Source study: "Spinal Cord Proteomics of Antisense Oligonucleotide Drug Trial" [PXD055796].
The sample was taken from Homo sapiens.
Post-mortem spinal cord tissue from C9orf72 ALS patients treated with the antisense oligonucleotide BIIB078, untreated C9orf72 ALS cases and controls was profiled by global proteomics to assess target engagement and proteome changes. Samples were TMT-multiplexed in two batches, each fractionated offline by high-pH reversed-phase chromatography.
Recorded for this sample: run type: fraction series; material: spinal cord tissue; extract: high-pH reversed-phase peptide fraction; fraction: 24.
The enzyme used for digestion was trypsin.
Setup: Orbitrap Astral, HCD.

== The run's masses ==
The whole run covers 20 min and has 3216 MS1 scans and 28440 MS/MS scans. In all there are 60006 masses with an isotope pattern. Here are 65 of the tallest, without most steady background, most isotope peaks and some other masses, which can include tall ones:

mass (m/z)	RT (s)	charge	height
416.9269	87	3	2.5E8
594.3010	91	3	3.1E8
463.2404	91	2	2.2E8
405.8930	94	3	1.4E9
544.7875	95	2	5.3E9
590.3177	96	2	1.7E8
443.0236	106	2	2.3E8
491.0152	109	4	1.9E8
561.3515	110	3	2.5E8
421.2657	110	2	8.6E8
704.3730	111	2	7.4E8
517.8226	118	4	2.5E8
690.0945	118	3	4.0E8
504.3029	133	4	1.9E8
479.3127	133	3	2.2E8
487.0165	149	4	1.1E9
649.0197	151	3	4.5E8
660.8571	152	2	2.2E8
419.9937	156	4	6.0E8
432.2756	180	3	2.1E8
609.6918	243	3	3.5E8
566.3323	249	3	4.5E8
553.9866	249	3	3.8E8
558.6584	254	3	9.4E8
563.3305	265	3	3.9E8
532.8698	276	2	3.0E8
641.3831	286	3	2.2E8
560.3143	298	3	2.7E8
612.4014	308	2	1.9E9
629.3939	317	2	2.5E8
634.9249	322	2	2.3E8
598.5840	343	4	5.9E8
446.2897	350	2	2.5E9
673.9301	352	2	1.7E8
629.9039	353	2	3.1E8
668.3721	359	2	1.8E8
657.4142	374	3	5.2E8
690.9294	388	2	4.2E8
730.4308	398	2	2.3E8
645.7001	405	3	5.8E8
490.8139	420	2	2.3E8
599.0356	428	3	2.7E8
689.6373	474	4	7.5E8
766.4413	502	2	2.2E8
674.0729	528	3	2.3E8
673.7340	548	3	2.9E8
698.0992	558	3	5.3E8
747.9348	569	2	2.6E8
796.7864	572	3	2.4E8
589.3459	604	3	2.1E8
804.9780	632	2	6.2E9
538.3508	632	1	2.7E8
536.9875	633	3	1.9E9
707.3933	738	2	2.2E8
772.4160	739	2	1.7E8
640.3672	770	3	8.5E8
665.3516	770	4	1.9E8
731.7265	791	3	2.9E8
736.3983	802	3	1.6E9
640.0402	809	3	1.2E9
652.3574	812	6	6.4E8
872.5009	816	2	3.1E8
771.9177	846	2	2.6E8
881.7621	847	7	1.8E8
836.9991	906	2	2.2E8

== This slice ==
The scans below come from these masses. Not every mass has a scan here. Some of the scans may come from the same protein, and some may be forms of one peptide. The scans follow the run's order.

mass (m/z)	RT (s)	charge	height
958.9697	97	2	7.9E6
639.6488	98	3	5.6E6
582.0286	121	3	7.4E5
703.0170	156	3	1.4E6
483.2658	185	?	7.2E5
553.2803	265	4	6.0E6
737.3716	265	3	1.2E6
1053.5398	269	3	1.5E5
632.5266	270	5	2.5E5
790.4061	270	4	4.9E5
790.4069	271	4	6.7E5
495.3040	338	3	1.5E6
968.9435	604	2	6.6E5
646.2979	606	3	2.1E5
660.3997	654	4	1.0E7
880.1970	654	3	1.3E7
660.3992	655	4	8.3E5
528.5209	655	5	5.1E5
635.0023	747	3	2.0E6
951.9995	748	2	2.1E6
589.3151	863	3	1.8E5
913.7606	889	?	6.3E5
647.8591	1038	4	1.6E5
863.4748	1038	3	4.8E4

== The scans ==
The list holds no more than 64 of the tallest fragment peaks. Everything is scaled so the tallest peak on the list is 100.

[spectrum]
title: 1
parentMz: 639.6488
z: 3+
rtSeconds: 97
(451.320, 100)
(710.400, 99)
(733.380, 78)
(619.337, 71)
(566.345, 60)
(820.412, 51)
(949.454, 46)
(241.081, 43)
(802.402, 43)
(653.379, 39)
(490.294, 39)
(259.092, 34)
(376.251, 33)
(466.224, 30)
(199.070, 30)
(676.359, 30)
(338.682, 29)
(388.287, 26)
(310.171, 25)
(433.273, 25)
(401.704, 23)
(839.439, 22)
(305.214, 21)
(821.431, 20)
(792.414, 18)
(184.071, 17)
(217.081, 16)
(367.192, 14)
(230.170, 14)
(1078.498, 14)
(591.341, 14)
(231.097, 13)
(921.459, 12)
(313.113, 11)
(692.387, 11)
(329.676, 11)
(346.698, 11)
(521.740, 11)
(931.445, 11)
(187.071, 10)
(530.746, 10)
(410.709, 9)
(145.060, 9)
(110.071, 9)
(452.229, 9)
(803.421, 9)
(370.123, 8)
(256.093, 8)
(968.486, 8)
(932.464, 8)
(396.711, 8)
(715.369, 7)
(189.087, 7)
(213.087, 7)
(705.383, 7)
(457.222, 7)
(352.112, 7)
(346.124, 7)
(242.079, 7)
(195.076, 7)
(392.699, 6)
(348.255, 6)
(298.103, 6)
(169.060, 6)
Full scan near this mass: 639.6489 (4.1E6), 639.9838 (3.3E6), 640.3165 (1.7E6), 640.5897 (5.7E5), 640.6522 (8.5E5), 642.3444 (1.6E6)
Proposed peptide: [TMTpro]-AGGEGGSEEEGSDK[TMTpro]
Confidence: very strong
Protein: Neurofilament medium polypeptide (NEFM, P07197)
Assigned peaks: 145.060 [int. GS] | 169.060 [int. GE-H2O] | 187.071 [int. GE] | 189.087 [int. SE-CO] | 199.070 [int. SE-H2O] | 217.081 [int. SE] | 231.097 [int. EE-CO] | 241.081 [int. EE-H2O] | 259.092 [int. EE] | 305.214 [whole tag] | 346.124 [int. SEE] | 346.698 [y4-H2O^2] | 348.255 [a1] | 376.251 [b1] | 433.273 [b2] | 451.320 [y1] | 490.294 [b3] | 566.345 [y2] | 591.341 [a4] | 619.337 [b4] | 653.379 [y3] | 676.359 [b5] | 692.387 [y4-H2O] | 705.383 [a6] | 710.400 [y4] | 715.369 [b6-H2O] | 733.380 [b6] | 792.414 [a7] | 802.402 [b7-H2O] | 820.412 [b7] | 821.431 [y5-H2O] | 839.439 [y5] | 921.459 [a8] | 931.445 [b8-H2O] | 949.454 [b8] | 968.486 [y6] | 1078.498 [b9]

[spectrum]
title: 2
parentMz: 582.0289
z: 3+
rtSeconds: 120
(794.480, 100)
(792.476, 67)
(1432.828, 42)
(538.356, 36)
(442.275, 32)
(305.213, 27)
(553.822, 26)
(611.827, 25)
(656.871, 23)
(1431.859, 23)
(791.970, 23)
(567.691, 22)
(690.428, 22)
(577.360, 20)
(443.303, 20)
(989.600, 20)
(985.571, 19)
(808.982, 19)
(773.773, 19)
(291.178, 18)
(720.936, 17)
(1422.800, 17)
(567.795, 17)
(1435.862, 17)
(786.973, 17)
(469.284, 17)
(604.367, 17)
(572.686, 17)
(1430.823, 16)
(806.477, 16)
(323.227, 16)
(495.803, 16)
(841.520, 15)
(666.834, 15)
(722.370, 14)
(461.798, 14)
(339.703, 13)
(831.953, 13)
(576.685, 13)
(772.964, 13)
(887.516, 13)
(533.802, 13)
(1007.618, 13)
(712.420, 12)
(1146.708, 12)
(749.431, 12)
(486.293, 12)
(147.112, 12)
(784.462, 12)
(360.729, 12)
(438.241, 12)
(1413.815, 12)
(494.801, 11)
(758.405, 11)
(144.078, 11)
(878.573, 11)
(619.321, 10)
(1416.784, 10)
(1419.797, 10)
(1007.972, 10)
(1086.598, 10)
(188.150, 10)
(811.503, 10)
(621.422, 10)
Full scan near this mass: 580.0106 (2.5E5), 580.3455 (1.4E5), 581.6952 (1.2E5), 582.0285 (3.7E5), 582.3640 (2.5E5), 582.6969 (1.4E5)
Proposed peptide: [TMTpro]-HRPPITISSK[TMTpro]
Confidence: very weak
Protein: Neurofilament medium polypeptide (NEFM, P07197), if the peptide is right
Assigned peaks: 291.178 [b2-NH3^2] | 305.213 [whole tag] | 339.703 [b3-NH3^2] | 360.729 [y4-H2O^2] | 442.275 [b1] | 494.801 [b6-H2O^2] | 538.356 [y2] | 792.476 [b4] | 989.600 [b6-NH3] | 1146.708 [y8]

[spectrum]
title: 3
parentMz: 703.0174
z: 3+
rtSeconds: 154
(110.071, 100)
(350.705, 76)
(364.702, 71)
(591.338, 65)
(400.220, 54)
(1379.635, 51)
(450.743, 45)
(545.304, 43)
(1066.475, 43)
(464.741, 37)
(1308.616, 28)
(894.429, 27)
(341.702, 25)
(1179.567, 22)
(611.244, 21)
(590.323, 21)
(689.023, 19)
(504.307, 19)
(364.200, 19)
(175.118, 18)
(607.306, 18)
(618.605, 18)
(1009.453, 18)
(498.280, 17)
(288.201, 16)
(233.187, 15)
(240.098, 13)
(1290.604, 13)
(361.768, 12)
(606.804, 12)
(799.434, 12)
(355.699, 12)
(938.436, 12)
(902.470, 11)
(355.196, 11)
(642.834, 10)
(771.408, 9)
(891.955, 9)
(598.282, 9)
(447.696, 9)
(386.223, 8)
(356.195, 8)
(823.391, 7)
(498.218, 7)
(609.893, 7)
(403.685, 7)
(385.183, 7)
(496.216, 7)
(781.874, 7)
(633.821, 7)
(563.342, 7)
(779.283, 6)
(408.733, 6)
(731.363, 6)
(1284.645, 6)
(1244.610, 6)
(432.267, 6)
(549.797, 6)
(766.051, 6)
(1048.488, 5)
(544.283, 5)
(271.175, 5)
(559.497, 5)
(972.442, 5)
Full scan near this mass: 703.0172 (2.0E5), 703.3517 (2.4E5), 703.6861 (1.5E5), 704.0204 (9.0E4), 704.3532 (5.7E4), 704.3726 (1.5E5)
Proposed peptide: [TMTpro]-QASHAQ[Deamidated]LGDAYDQEIR
Confidence: very strong
Protein: Neurofilament medium polypeptide (NEFM, P07197)
Assigned peaks: 110.071 [immonium H] | 175.118 [y1] | 271.175 [y2-NH3] | 288.201 [y2] | 355.699 [b4-H2O^2] | 364.702 [b4^2] | 400.220 [b5^2] | 403.685 [y6-NH3^2] | 464.741 [b6^2] | 504.307 [b2] | 545.304 [y4] | 549.797 [b8^2] | 563.342 [a3] | 591.338 [b3] | 607.306 [b9^2] | 633.821 [b10-H2O^2] | 781.874 [b12^2] | 799.434 [b5] | 823.391 [y6] | 894.429 [y7] | 1009.453 [y8] | 1066.475 [y9] | 1179.567 [y10] | 1284.645 [b10] | 1290.604 [y11-H2O] | 1379.635 [y12]

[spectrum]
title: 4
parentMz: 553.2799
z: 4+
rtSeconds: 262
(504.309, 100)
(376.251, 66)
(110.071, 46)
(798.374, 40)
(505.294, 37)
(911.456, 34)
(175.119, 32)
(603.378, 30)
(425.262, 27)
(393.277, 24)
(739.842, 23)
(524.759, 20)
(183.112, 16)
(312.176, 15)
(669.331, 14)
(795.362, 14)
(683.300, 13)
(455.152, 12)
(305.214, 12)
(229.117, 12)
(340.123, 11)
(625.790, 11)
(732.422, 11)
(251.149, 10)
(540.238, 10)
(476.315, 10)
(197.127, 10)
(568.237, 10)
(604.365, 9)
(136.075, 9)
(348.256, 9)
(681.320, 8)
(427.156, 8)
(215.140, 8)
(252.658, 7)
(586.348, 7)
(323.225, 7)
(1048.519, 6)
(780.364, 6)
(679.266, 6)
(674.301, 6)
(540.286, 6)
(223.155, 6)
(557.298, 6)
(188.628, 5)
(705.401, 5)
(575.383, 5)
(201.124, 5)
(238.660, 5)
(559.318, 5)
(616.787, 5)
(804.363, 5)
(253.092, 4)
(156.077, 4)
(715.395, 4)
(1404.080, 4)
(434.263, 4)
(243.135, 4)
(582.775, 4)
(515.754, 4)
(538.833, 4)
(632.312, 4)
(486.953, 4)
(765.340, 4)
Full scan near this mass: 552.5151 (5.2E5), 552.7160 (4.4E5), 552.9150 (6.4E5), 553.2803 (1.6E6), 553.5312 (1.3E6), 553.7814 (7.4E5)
Proposed peptide: [TMTpro]-AQVQ[Deamidated]LDSDHLEEDIHR
Confidence: very strong
Protein: Neurofilament medium polypeptide (NEFM, P07197)
Assigned peaks: 110.071 [immonium H] | 175.119 [y1] | 201.124 [int. VQ[Deamidated]-CO] | 215.140 [int. Q[Deamidated]L-CO] | 223.155 [int. HL-CO] | 229.117 [int. VQ[Deamidated]] | 243.135 [int. Q[Deamidated]L] | 251.149 [int. HL] | 253.092 [int. DH] | 305.214 [whole tag] | 312.176 [y2] | 340.123 [int. SDH] | 348.256 [a1] | 376.251 [b1] | 425.262 [y3] | 455.152 [int. DSDH] | 476.315 [a2] | 504.309 [b2] | 515.754 [y8-H2O^2] | 524.759 [y8^2] | 540.286 [y4] | 575.383 [a3] | 586.348 [b3-NH3] | 603.378 [b3] | 616.787 [y10-H2O^2] | 625.790 [y10^2] | 669.331 [y5] | 674.301 [y11-H2O^2] | 683.300 [y11^2] | 715.395 [b4-NH3] | 732.422 [b4] | 739.842 [y12^2] | 780.364 [y6-H2O] | 795.362 [y13-H2O^2] | 798.374 [y6] | 804.363 [y13^2] | 911.456 [y7] | 1048.519 [y8]

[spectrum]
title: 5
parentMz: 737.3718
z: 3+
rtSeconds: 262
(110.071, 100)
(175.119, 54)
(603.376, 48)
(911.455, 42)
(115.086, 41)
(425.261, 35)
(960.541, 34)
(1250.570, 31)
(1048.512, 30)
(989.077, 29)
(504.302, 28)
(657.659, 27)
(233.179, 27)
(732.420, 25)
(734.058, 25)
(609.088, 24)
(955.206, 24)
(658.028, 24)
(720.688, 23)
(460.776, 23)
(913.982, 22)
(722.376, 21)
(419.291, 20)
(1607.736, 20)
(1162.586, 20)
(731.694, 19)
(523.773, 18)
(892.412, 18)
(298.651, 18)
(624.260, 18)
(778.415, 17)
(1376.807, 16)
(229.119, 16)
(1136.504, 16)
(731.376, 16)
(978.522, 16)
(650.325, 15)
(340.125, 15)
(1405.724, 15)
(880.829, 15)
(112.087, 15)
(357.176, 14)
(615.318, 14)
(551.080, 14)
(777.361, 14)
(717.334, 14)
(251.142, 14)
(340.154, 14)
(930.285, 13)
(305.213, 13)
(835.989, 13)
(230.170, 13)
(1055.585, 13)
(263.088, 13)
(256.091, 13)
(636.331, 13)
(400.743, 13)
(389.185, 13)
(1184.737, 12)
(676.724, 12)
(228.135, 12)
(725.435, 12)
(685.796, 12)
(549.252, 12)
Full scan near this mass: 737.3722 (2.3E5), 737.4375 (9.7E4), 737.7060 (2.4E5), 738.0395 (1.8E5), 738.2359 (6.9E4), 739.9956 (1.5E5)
The same neutral mass as scan 4, at another charge and at about the same time. Recurring here: scan 4's b3, b4, y1, y3, y7 and y8.
Proposed peptide: [TMTpro]-AQVQ[Deamidated]LDSDHLEEDIHR
Confidence: very strong
Protein: Neurofilament medium polypeptide (NEFM, P07197)
Assigned peaks: 110.071 [immonium H] | 112.087 [immonium R-NH3] | 175.119 [y1] | 305.213 [whole tag] | 340.125 [int. SDH] | 357.176 [int. QVQ[Deamidated]] | 425.261 [y3] | 603.376 [b3] | 650.325 [b9^2] | 731.694 [parent-NH3^3] | 732.420 [b4] | 911.455 [y7] | 1048.512 [y8] | 1162.586 [b8] | 1250.570 [y10] | 1607.736 [y13]

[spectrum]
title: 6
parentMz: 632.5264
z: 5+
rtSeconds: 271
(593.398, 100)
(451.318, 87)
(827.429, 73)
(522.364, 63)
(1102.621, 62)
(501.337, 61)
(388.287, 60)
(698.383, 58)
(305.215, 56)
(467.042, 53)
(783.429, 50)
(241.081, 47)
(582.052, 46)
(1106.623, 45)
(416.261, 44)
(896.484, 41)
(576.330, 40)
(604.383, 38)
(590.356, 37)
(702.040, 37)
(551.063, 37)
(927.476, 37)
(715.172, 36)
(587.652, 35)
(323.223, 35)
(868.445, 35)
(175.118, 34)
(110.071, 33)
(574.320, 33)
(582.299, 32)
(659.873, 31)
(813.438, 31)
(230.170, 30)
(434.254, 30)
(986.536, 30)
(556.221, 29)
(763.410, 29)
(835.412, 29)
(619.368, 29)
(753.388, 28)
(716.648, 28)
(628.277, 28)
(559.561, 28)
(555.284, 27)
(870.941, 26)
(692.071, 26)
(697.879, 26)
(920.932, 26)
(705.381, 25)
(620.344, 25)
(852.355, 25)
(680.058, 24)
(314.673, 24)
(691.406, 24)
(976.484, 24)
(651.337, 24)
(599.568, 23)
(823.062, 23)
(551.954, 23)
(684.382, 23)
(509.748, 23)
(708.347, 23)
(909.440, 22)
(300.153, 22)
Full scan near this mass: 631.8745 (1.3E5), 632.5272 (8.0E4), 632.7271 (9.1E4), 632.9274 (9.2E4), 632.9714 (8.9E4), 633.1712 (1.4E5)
Proposed peptide: [TMTpro]-EAAEEK[TMTpro]EEEPEAEEEEVAAK[TMTpro]
Confidence: strong
Protein: Neurofilament medium polypeptide (NEFM, P07197)
Assigned peaks: 305.215 [whole tag] | 434.254 [b1] | 451.318 [y1] | 522.364 [y2] | 576.330 [b3] | 593.398 [y3] | 698.383 [b7^2] | 705.381 [b4] | 753.388 [y11^2] | 827.429 [b9^2]

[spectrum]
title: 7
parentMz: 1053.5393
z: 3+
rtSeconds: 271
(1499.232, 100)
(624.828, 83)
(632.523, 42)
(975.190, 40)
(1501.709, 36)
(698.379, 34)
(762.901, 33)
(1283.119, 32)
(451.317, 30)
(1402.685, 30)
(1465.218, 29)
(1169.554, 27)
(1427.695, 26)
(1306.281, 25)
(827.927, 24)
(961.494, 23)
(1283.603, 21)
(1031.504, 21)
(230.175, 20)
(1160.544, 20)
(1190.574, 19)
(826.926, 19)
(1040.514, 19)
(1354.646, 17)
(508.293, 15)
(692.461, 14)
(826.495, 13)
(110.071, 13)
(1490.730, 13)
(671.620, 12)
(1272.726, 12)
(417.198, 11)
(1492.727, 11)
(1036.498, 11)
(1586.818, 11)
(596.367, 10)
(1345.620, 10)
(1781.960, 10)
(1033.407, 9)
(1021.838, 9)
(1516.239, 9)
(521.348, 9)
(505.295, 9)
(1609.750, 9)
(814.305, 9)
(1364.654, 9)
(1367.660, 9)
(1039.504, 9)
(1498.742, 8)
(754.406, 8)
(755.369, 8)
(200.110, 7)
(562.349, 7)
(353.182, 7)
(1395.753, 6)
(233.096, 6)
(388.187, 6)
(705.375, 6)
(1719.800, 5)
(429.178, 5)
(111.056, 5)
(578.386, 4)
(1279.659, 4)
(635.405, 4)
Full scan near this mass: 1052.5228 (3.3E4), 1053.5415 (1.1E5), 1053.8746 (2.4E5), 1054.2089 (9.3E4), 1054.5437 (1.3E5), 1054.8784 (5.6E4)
The same neutral mass as scan 6, at another charge and at about the same time. Shared peaks include that scan's b4, b7^2 and y1.
Proposed peptide: [TMTpro]-EAAEEK[TMTpro]EEEPEAEEEEVAAK[TMTpro]
Confidence: very strong
Protein: Neurofilament medium polypeptide (NEFM, P07197)
Assigned peaks: 451.317 [y1] | 505.295 [b2] | 692.461 [y4] | 698.379 [b7^2] | 705.375 [b4] | 762.901 [b8^2] | 1031.504 [b13-H2O^2] | 1040.514 [b13^2] | 1160.544 [b15-H2O^2] | 1169.554 [b15^2] | 1279.659 [y9] | 1283.119 [y17-H2O^2] | 1283.603 [b17^2] | 1345.620 [b19-H2O^2] | 1354.646 [b19^2] | 1395.753 [b7]

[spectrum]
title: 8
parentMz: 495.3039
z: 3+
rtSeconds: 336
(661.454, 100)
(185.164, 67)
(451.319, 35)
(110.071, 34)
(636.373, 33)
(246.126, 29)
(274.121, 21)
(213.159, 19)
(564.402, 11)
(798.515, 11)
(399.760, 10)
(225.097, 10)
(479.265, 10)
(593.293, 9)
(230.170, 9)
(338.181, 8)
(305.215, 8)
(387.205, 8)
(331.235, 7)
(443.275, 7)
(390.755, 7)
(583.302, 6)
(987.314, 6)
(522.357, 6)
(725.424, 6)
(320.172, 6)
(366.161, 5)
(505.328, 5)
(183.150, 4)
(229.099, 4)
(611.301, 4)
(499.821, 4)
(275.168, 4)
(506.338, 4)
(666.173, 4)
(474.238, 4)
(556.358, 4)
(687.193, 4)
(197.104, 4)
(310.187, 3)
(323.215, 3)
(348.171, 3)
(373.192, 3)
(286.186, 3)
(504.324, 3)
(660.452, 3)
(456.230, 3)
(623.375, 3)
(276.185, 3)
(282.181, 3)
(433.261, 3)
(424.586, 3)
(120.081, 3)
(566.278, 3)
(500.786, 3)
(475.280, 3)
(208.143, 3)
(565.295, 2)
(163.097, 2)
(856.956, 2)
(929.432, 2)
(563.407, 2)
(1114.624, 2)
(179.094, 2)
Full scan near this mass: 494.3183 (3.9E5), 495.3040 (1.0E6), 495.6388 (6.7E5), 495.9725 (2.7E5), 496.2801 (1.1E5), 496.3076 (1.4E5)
Proposed peptide: VIC[Carbamidomethyl]ILSHPIK[TMTpro]
Confidence: very strong
Protein: Rab GDP dissociation inhibitor beta (GDI2, P50395)
Assigned peaks: 110.071 [immonium H] | 185.164 [a2] | 197.104 [int. SH-CO] | 213.159 [b2] | 225.097 [int. SH] | 246.126 [int. IC[Carbamidomethyl]-CO] | 274.121 [int. IC[Carbamidomethyl]] | 305.215 [whole tag] | 320.172 [int. LSH-H2O] | 331.235 [y3^2] | 338.181 [int. LSH] | 373.192 [b3] | 387.205 [int. IC[Carbamidomethyl]I] | 399.760 [y4^2] | 424.586 [y8^3] | 443.275 [y5^2] | 451.319 [y1] | 474.238 [int. C[Carbamidomethyl]ILS] | 499.821 [y6^2] | 556.358 [y7^2] | 564.402 [y2] | 636.373 [y8^2] | 661.454 [y3] | 798.515 [y4]

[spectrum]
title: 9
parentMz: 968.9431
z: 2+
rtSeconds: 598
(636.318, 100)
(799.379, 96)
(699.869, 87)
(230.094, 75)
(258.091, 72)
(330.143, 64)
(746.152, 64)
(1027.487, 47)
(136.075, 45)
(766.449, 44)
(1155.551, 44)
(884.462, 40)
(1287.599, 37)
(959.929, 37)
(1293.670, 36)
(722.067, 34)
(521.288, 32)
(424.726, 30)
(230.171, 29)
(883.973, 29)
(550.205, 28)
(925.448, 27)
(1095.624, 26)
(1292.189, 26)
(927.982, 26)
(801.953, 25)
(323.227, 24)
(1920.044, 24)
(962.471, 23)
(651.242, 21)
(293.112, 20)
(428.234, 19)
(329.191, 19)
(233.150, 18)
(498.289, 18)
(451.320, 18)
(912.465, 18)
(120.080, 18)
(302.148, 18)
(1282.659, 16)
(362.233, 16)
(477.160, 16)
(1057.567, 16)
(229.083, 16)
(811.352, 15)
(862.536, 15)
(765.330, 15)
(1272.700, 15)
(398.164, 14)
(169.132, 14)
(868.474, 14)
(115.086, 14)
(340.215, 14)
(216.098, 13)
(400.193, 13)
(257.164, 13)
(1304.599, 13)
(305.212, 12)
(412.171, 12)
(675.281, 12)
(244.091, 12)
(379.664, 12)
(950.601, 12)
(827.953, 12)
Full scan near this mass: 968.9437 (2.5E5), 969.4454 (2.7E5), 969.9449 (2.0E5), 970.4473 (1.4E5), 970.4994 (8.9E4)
Proposed peptide: [TMTpro]-TDDYLDQPC[Carbamidomethyl]YETI
Confidence: very strong
Protein: Rab GDP dissociation inhibitor beta (GDI2, P50395)
Assigned peaks: 136.075 [immonium Y] | 233.150 [y2] | 305.212 [whole tag] | 521.288 [b2] | 636.318 [b3] | 651.242 [int. PC[Carbamidomethyl]YET] | 799.379 [b4] | 912.465 [b5] | 1027.487 [b6] | 1155.551 [b7]

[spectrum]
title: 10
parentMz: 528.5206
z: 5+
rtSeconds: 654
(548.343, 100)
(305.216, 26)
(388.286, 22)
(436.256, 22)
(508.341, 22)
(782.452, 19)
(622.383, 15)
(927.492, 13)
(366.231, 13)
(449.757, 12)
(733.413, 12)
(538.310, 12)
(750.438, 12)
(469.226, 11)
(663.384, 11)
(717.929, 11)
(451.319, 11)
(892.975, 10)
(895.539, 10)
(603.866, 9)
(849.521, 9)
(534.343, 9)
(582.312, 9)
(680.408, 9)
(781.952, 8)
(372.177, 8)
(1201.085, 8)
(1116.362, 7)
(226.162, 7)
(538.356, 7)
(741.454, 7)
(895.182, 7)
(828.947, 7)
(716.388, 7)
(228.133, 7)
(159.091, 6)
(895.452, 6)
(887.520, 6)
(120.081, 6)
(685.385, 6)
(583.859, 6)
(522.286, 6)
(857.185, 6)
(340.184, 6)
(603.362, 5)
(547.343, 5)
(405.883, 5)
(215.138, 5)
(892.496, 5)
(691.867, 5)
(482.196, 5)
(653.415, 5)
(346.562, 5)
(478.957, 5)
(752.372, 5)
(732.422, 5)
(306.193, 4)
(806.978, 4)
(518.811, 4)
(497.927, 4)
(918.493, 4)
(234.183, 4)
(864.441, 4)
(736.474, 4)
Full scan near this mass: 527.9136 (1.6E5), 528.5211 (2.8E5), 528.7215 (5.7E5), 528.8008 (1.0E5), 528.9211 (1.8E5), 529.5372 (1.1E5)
Proposed peptide: [TMTpro]-MLNK[TMTpro]PIEEIIVQNGK[TMTpro]
Confidence: very strong
Protein: Rab GDP dissociation inhibitor beta (GDI2, P50395)
Assigned peaks: 226.162 [y1^2] | 228.133 [int. LN] | 305.216 [whole tag] | 340.184 [int. PIE] | 372.177 [int. IEE] | 436.256 [b1] | 451.319 [y1] | 469.226 [int. PIEE] | 508.341 [y2] | 548.343 [b4^2] | 582.312 [int. PIEEI] | 622.383 [y3] | 653.415 [b6^2] | 663.384 [b3] | 717.929 [b7^2] | 733.413 [y4-NH3] | 750.438 [y4] | 782.452 [b8^2] | 849.521 [y5] | 895.539 [b10^2]

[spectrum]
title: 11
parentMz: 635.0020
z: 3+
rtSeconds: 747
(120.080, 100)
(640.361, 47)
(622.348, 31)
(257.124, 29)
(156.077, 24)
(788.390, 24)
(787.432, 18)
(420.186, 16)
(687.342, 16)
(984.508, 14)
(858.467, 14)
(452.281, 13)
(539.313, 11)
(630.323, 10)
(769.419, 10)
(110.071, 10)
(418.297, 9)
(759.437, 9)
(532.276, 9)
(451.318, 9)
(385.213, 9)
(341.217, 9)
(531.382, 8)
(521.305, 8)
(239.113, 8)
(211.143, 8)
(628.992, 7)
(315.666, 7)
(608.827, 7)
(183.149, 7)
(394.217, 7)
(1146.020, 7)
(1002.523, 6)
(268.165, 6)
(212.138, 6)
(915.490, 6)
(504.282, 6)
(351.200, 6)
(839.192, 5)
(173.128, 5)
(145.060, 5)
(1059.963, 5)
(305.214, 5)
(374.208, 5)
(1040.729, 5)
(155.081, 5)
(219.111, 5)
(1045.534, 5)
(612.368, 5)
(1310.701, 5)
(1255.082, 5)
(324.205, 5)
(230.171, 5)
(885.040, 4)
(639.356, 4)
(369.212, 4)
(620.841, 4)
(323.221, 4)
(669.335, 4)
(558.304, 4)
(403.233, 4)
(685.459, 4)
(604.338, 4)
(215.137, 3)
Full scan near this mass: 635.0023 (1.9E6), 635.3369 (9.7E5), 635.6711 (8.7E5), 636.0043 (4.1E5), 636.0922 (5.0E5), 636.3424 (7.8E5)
Proposed peptide: [TMTpro]-FSTFAGSITGPLYTH
Confidence: very strong
Protein: Neurofilament medium polypeptide (NEFM, P07197)
Assigned peaks: 110.071 [immonium H] | 120.080 [immonium F] | 145.060 [int. GS] | 155.081 [int. GP] | 156.077 [y1] | 183.149 [int. PL-CO] | 211.143 [int. PL] | 215.137 [int. IT] | 219.111 [int. FA] | 239.113 [y2-H2O] | 257.124 [y2] | 268.165 [int. GPL] | 305.214 [whole tag] | 315.666 [y5^2] | 369.212 [int. ITGP] | 374.208 [int. PLY] | 420.186 [y3] | 452.281 [b1] | 521.305 [b2-H2O] | 539.313 [b2] | 612.368 [a3] | 622.348 [b3-H2O] | 628.992 [parent-H2O^3] | 630.323 [y5] | 640.361 [b3] | 669.335 [y6-H2O] | 687.342 [y6] | 759.437 [a4] | 769.419 [b4-H2O] | 787.432 [b4] | 788.390 [y7] | 858.467 [b5] | 915.490 [b6] | 984.508 [b7-H2O] | 1002.523 [b7] | 1045.534 [y10]

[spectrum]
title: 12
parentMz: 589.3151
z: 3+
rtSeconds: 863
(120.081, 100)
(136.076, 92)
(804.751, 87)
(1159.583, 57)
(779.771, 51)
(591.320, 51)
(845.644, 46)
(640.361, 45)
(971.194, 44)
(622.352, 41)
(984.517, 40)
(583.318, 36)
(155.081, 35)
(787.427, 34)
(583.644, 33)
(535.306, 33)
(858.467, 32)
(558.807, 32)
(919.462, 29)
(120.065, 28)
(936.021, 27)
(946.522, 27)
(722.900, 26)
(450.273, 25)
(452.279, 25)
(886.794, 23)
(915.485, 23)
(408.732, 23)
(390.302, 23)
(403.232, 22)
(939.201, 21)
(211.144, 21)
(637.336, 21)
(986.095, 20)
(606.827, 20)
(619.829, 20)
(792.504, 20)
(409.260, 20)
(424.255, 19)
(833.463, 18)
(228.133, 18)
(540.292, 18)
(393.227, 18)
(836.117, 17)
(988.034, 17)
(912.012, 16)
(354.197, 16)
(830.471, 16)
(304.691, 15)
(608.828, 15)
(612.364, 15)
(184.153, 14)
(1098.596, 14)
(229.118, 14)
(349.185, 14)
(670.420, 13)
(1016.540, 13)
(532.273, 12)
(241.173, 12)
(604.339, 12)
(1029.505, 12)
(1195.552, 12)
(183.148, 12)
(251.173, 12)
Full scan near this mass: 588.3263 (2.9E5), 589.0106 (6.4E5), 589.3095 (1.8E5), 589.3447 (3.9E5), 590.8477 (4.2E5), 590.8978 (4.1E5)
Relative to scan 11, the neutral mass is about 137.06 Da lighter. Shared peaks include that scan's b1, b3, b4, b5 and b6. Moved by the same mass: scan 11's y2 to 120.065 (y1 here).
Proposed peptide: [TMTpro]-FSTFAGSITGPLYT
Confidence: strong
Protein: Neurofilament medium polypeptide (NEFM, P07197)
Assigned peaks: 120.065 [y1] | 120.081 [immonium F] | 136.076 [immonium Y] | 452.279 [b1] | 532.273 [y5-H2O] | 583.644 [parent-NH3^3] | 612.364 [a3] | 622.352 [b3-H2O] | 640.361 [b3] | 787.427 [b4] | 830.471 [a5] | 858.467 [b5] | 915.485 [b6]

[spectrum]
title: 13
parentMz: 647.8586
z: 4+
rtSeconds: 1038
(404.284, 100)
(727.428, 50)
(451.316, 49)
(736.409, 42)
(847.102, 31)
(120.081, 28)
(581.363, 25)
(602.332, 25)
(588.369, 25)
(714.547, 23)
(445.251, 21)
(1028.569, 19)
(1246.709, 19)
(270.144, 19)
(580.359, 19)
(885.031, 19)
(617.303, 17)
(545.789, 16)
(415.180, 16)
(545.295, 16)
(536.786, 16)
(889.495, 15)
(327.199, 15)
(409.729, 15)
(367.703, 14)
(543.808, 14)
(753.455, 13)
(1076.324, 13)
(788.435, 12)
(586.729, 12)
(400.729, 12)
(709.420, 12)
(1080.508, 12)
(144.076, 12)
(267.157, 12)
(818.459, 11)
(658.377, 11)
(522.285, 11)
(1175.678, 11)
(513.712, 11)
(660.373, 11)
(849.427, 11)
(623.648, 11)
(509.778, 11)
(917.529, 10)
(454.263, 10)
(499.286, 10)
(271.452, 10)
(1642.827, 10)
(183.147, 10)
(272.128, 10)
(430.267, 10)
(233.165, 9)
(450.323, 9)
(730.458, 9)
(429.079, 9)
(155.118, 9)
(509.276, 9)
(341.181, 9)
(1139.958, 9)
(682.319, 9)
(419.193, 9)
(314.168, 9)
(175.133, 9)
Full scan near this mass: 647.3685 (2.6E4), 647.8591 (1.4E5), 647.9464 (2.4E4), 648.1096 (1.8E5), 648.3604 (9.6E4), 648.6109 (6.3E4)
Proposed peptide: [TMTpro]-VPSTEAEALASSLMGLFEK[TMTpro]
Confidence: very strong
Protein: Rab GDP dissociation inhibitor beta (GDI2, P50395)
Assigned peaks: 120.081 [immonium F] | 404.284 [b1] | 415.180 [int. PSTE] | 419.193 [int. SSLM] | 451.316 [y1] | 580.359 [y2] | 588.369 [b3] | 658.377 [y9^2] | 709.420 [y3-H2O] | 727.428 [y3] | 818.459 [b5] | 889.495 [b6] | 1028.569 [y6]

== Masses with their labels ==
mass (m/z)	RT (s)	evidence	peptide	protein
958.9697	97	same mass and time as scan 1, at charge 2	[TMTpro]-AGGEGGSEEEGSDK[TMTpro]	NEFM
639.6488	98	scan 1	[TMTpro]-AGGEGGSEEEGSDK[TMTpro]	NEFM
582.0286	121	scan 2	[TMTpro]-HRPPITISSK[TMTpro] (only a guess)	NEFM, if the peptide is right
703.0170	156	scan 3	[TMTpro]-QASHAQ[Deamidated]LGDAYDQEIR	NEFM
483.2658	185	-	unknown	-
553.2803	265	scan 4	[TMTpro]-AQVQ[Deamidated]LDSDHLEEDIHR	NEFM
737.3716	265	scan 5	[TMTpro]-AQVQ[Deamidated]LDSDHLEEDIHR	NEFM
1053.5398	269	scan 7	[TMTpro]-EAAEEK[TMTpro]EEEPEAEEEEVAAK[TMTpro]	NEFM
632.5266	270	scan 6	[TMTpro]-EAAEEK[TMTpro]EEEPEAEEEEVAAK[TMTpro]	NEFM
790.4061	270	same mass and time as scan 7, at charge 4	[TMTpro]-EAAEEK[TMTpro]EEEPEAEEEEVAAK[TMTpro]	NEFM
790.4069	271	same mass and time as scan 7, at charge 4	[TMTpro]-EAAEEK[TMTpro]EEEPEAEEEEVAAK[TMTpro]	NEFM
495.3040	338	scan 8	VIC[Carbamidomethyl]ILSHPIK[TMTpro]	GDI2
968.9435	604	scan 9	[TMTpro]-TDDYLDQPC[Carbamidomethyl]YETI	GDI2
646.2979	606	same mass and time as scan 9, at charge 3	[TMTpro]-TDDYLDQPC[Carbamidomethyl]YETI	GDI2
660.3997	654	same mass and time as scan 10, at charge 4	[TMTpro]-MLNK[TMTpro]PIEEIIVQNGK[TMTpro]	GDI2
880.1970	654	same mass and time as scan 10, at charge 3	[TMTpro]-MLNK[TMTpro]PIEEIIVQNGK[TMTpro]	GDI2
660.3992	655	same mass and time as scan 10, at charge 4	[TMTpro]-MLNK[TMTpro]PIEEIIVQNGK[TMTpro]	GDI2
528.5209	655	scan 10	[TMTpro]-MLNK[TMTpro]PIEEIIVQNGK[TMTpro]	GDI2
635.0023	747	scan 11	[TMTpro]-FSTFAGSITGPLYTH	NEFM
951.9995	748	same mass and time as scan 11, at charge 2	[TMTpro]-FSTFAGSITGPLYTH	NEFM
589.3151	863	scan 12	[TMTpro]-FSTFAGSITGPLYT	NEFM
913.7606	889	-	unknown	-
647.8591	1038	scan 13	[TMTpro]-VPSTEAEALASSLMGLFEK[TMTpro]	GDI2
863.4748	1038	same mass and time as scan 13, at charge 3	[TMTpro]-VPSTEAEALASSLMGLFEK[TMTpro]	GDI2

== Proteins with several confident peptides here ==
- Scans 1, 3, 4, 5, 6, 7, 11 and 12: 6 peptides of Neurofilament medium polypeptide (NEFM, P07197). These scans cover residues 140-155, 169-184, 412-426, 490-509 and 777-790 of its 916 residues. Scan 2 may belong here too.
- Scans 8, 9, 10 and 13: 4 peptides of Rab GDP dissociation inhibitor beta (GDI2, P50395). These scans cover residues 119-137, 194-206, 250-264 and 300-309 of its 445 residues.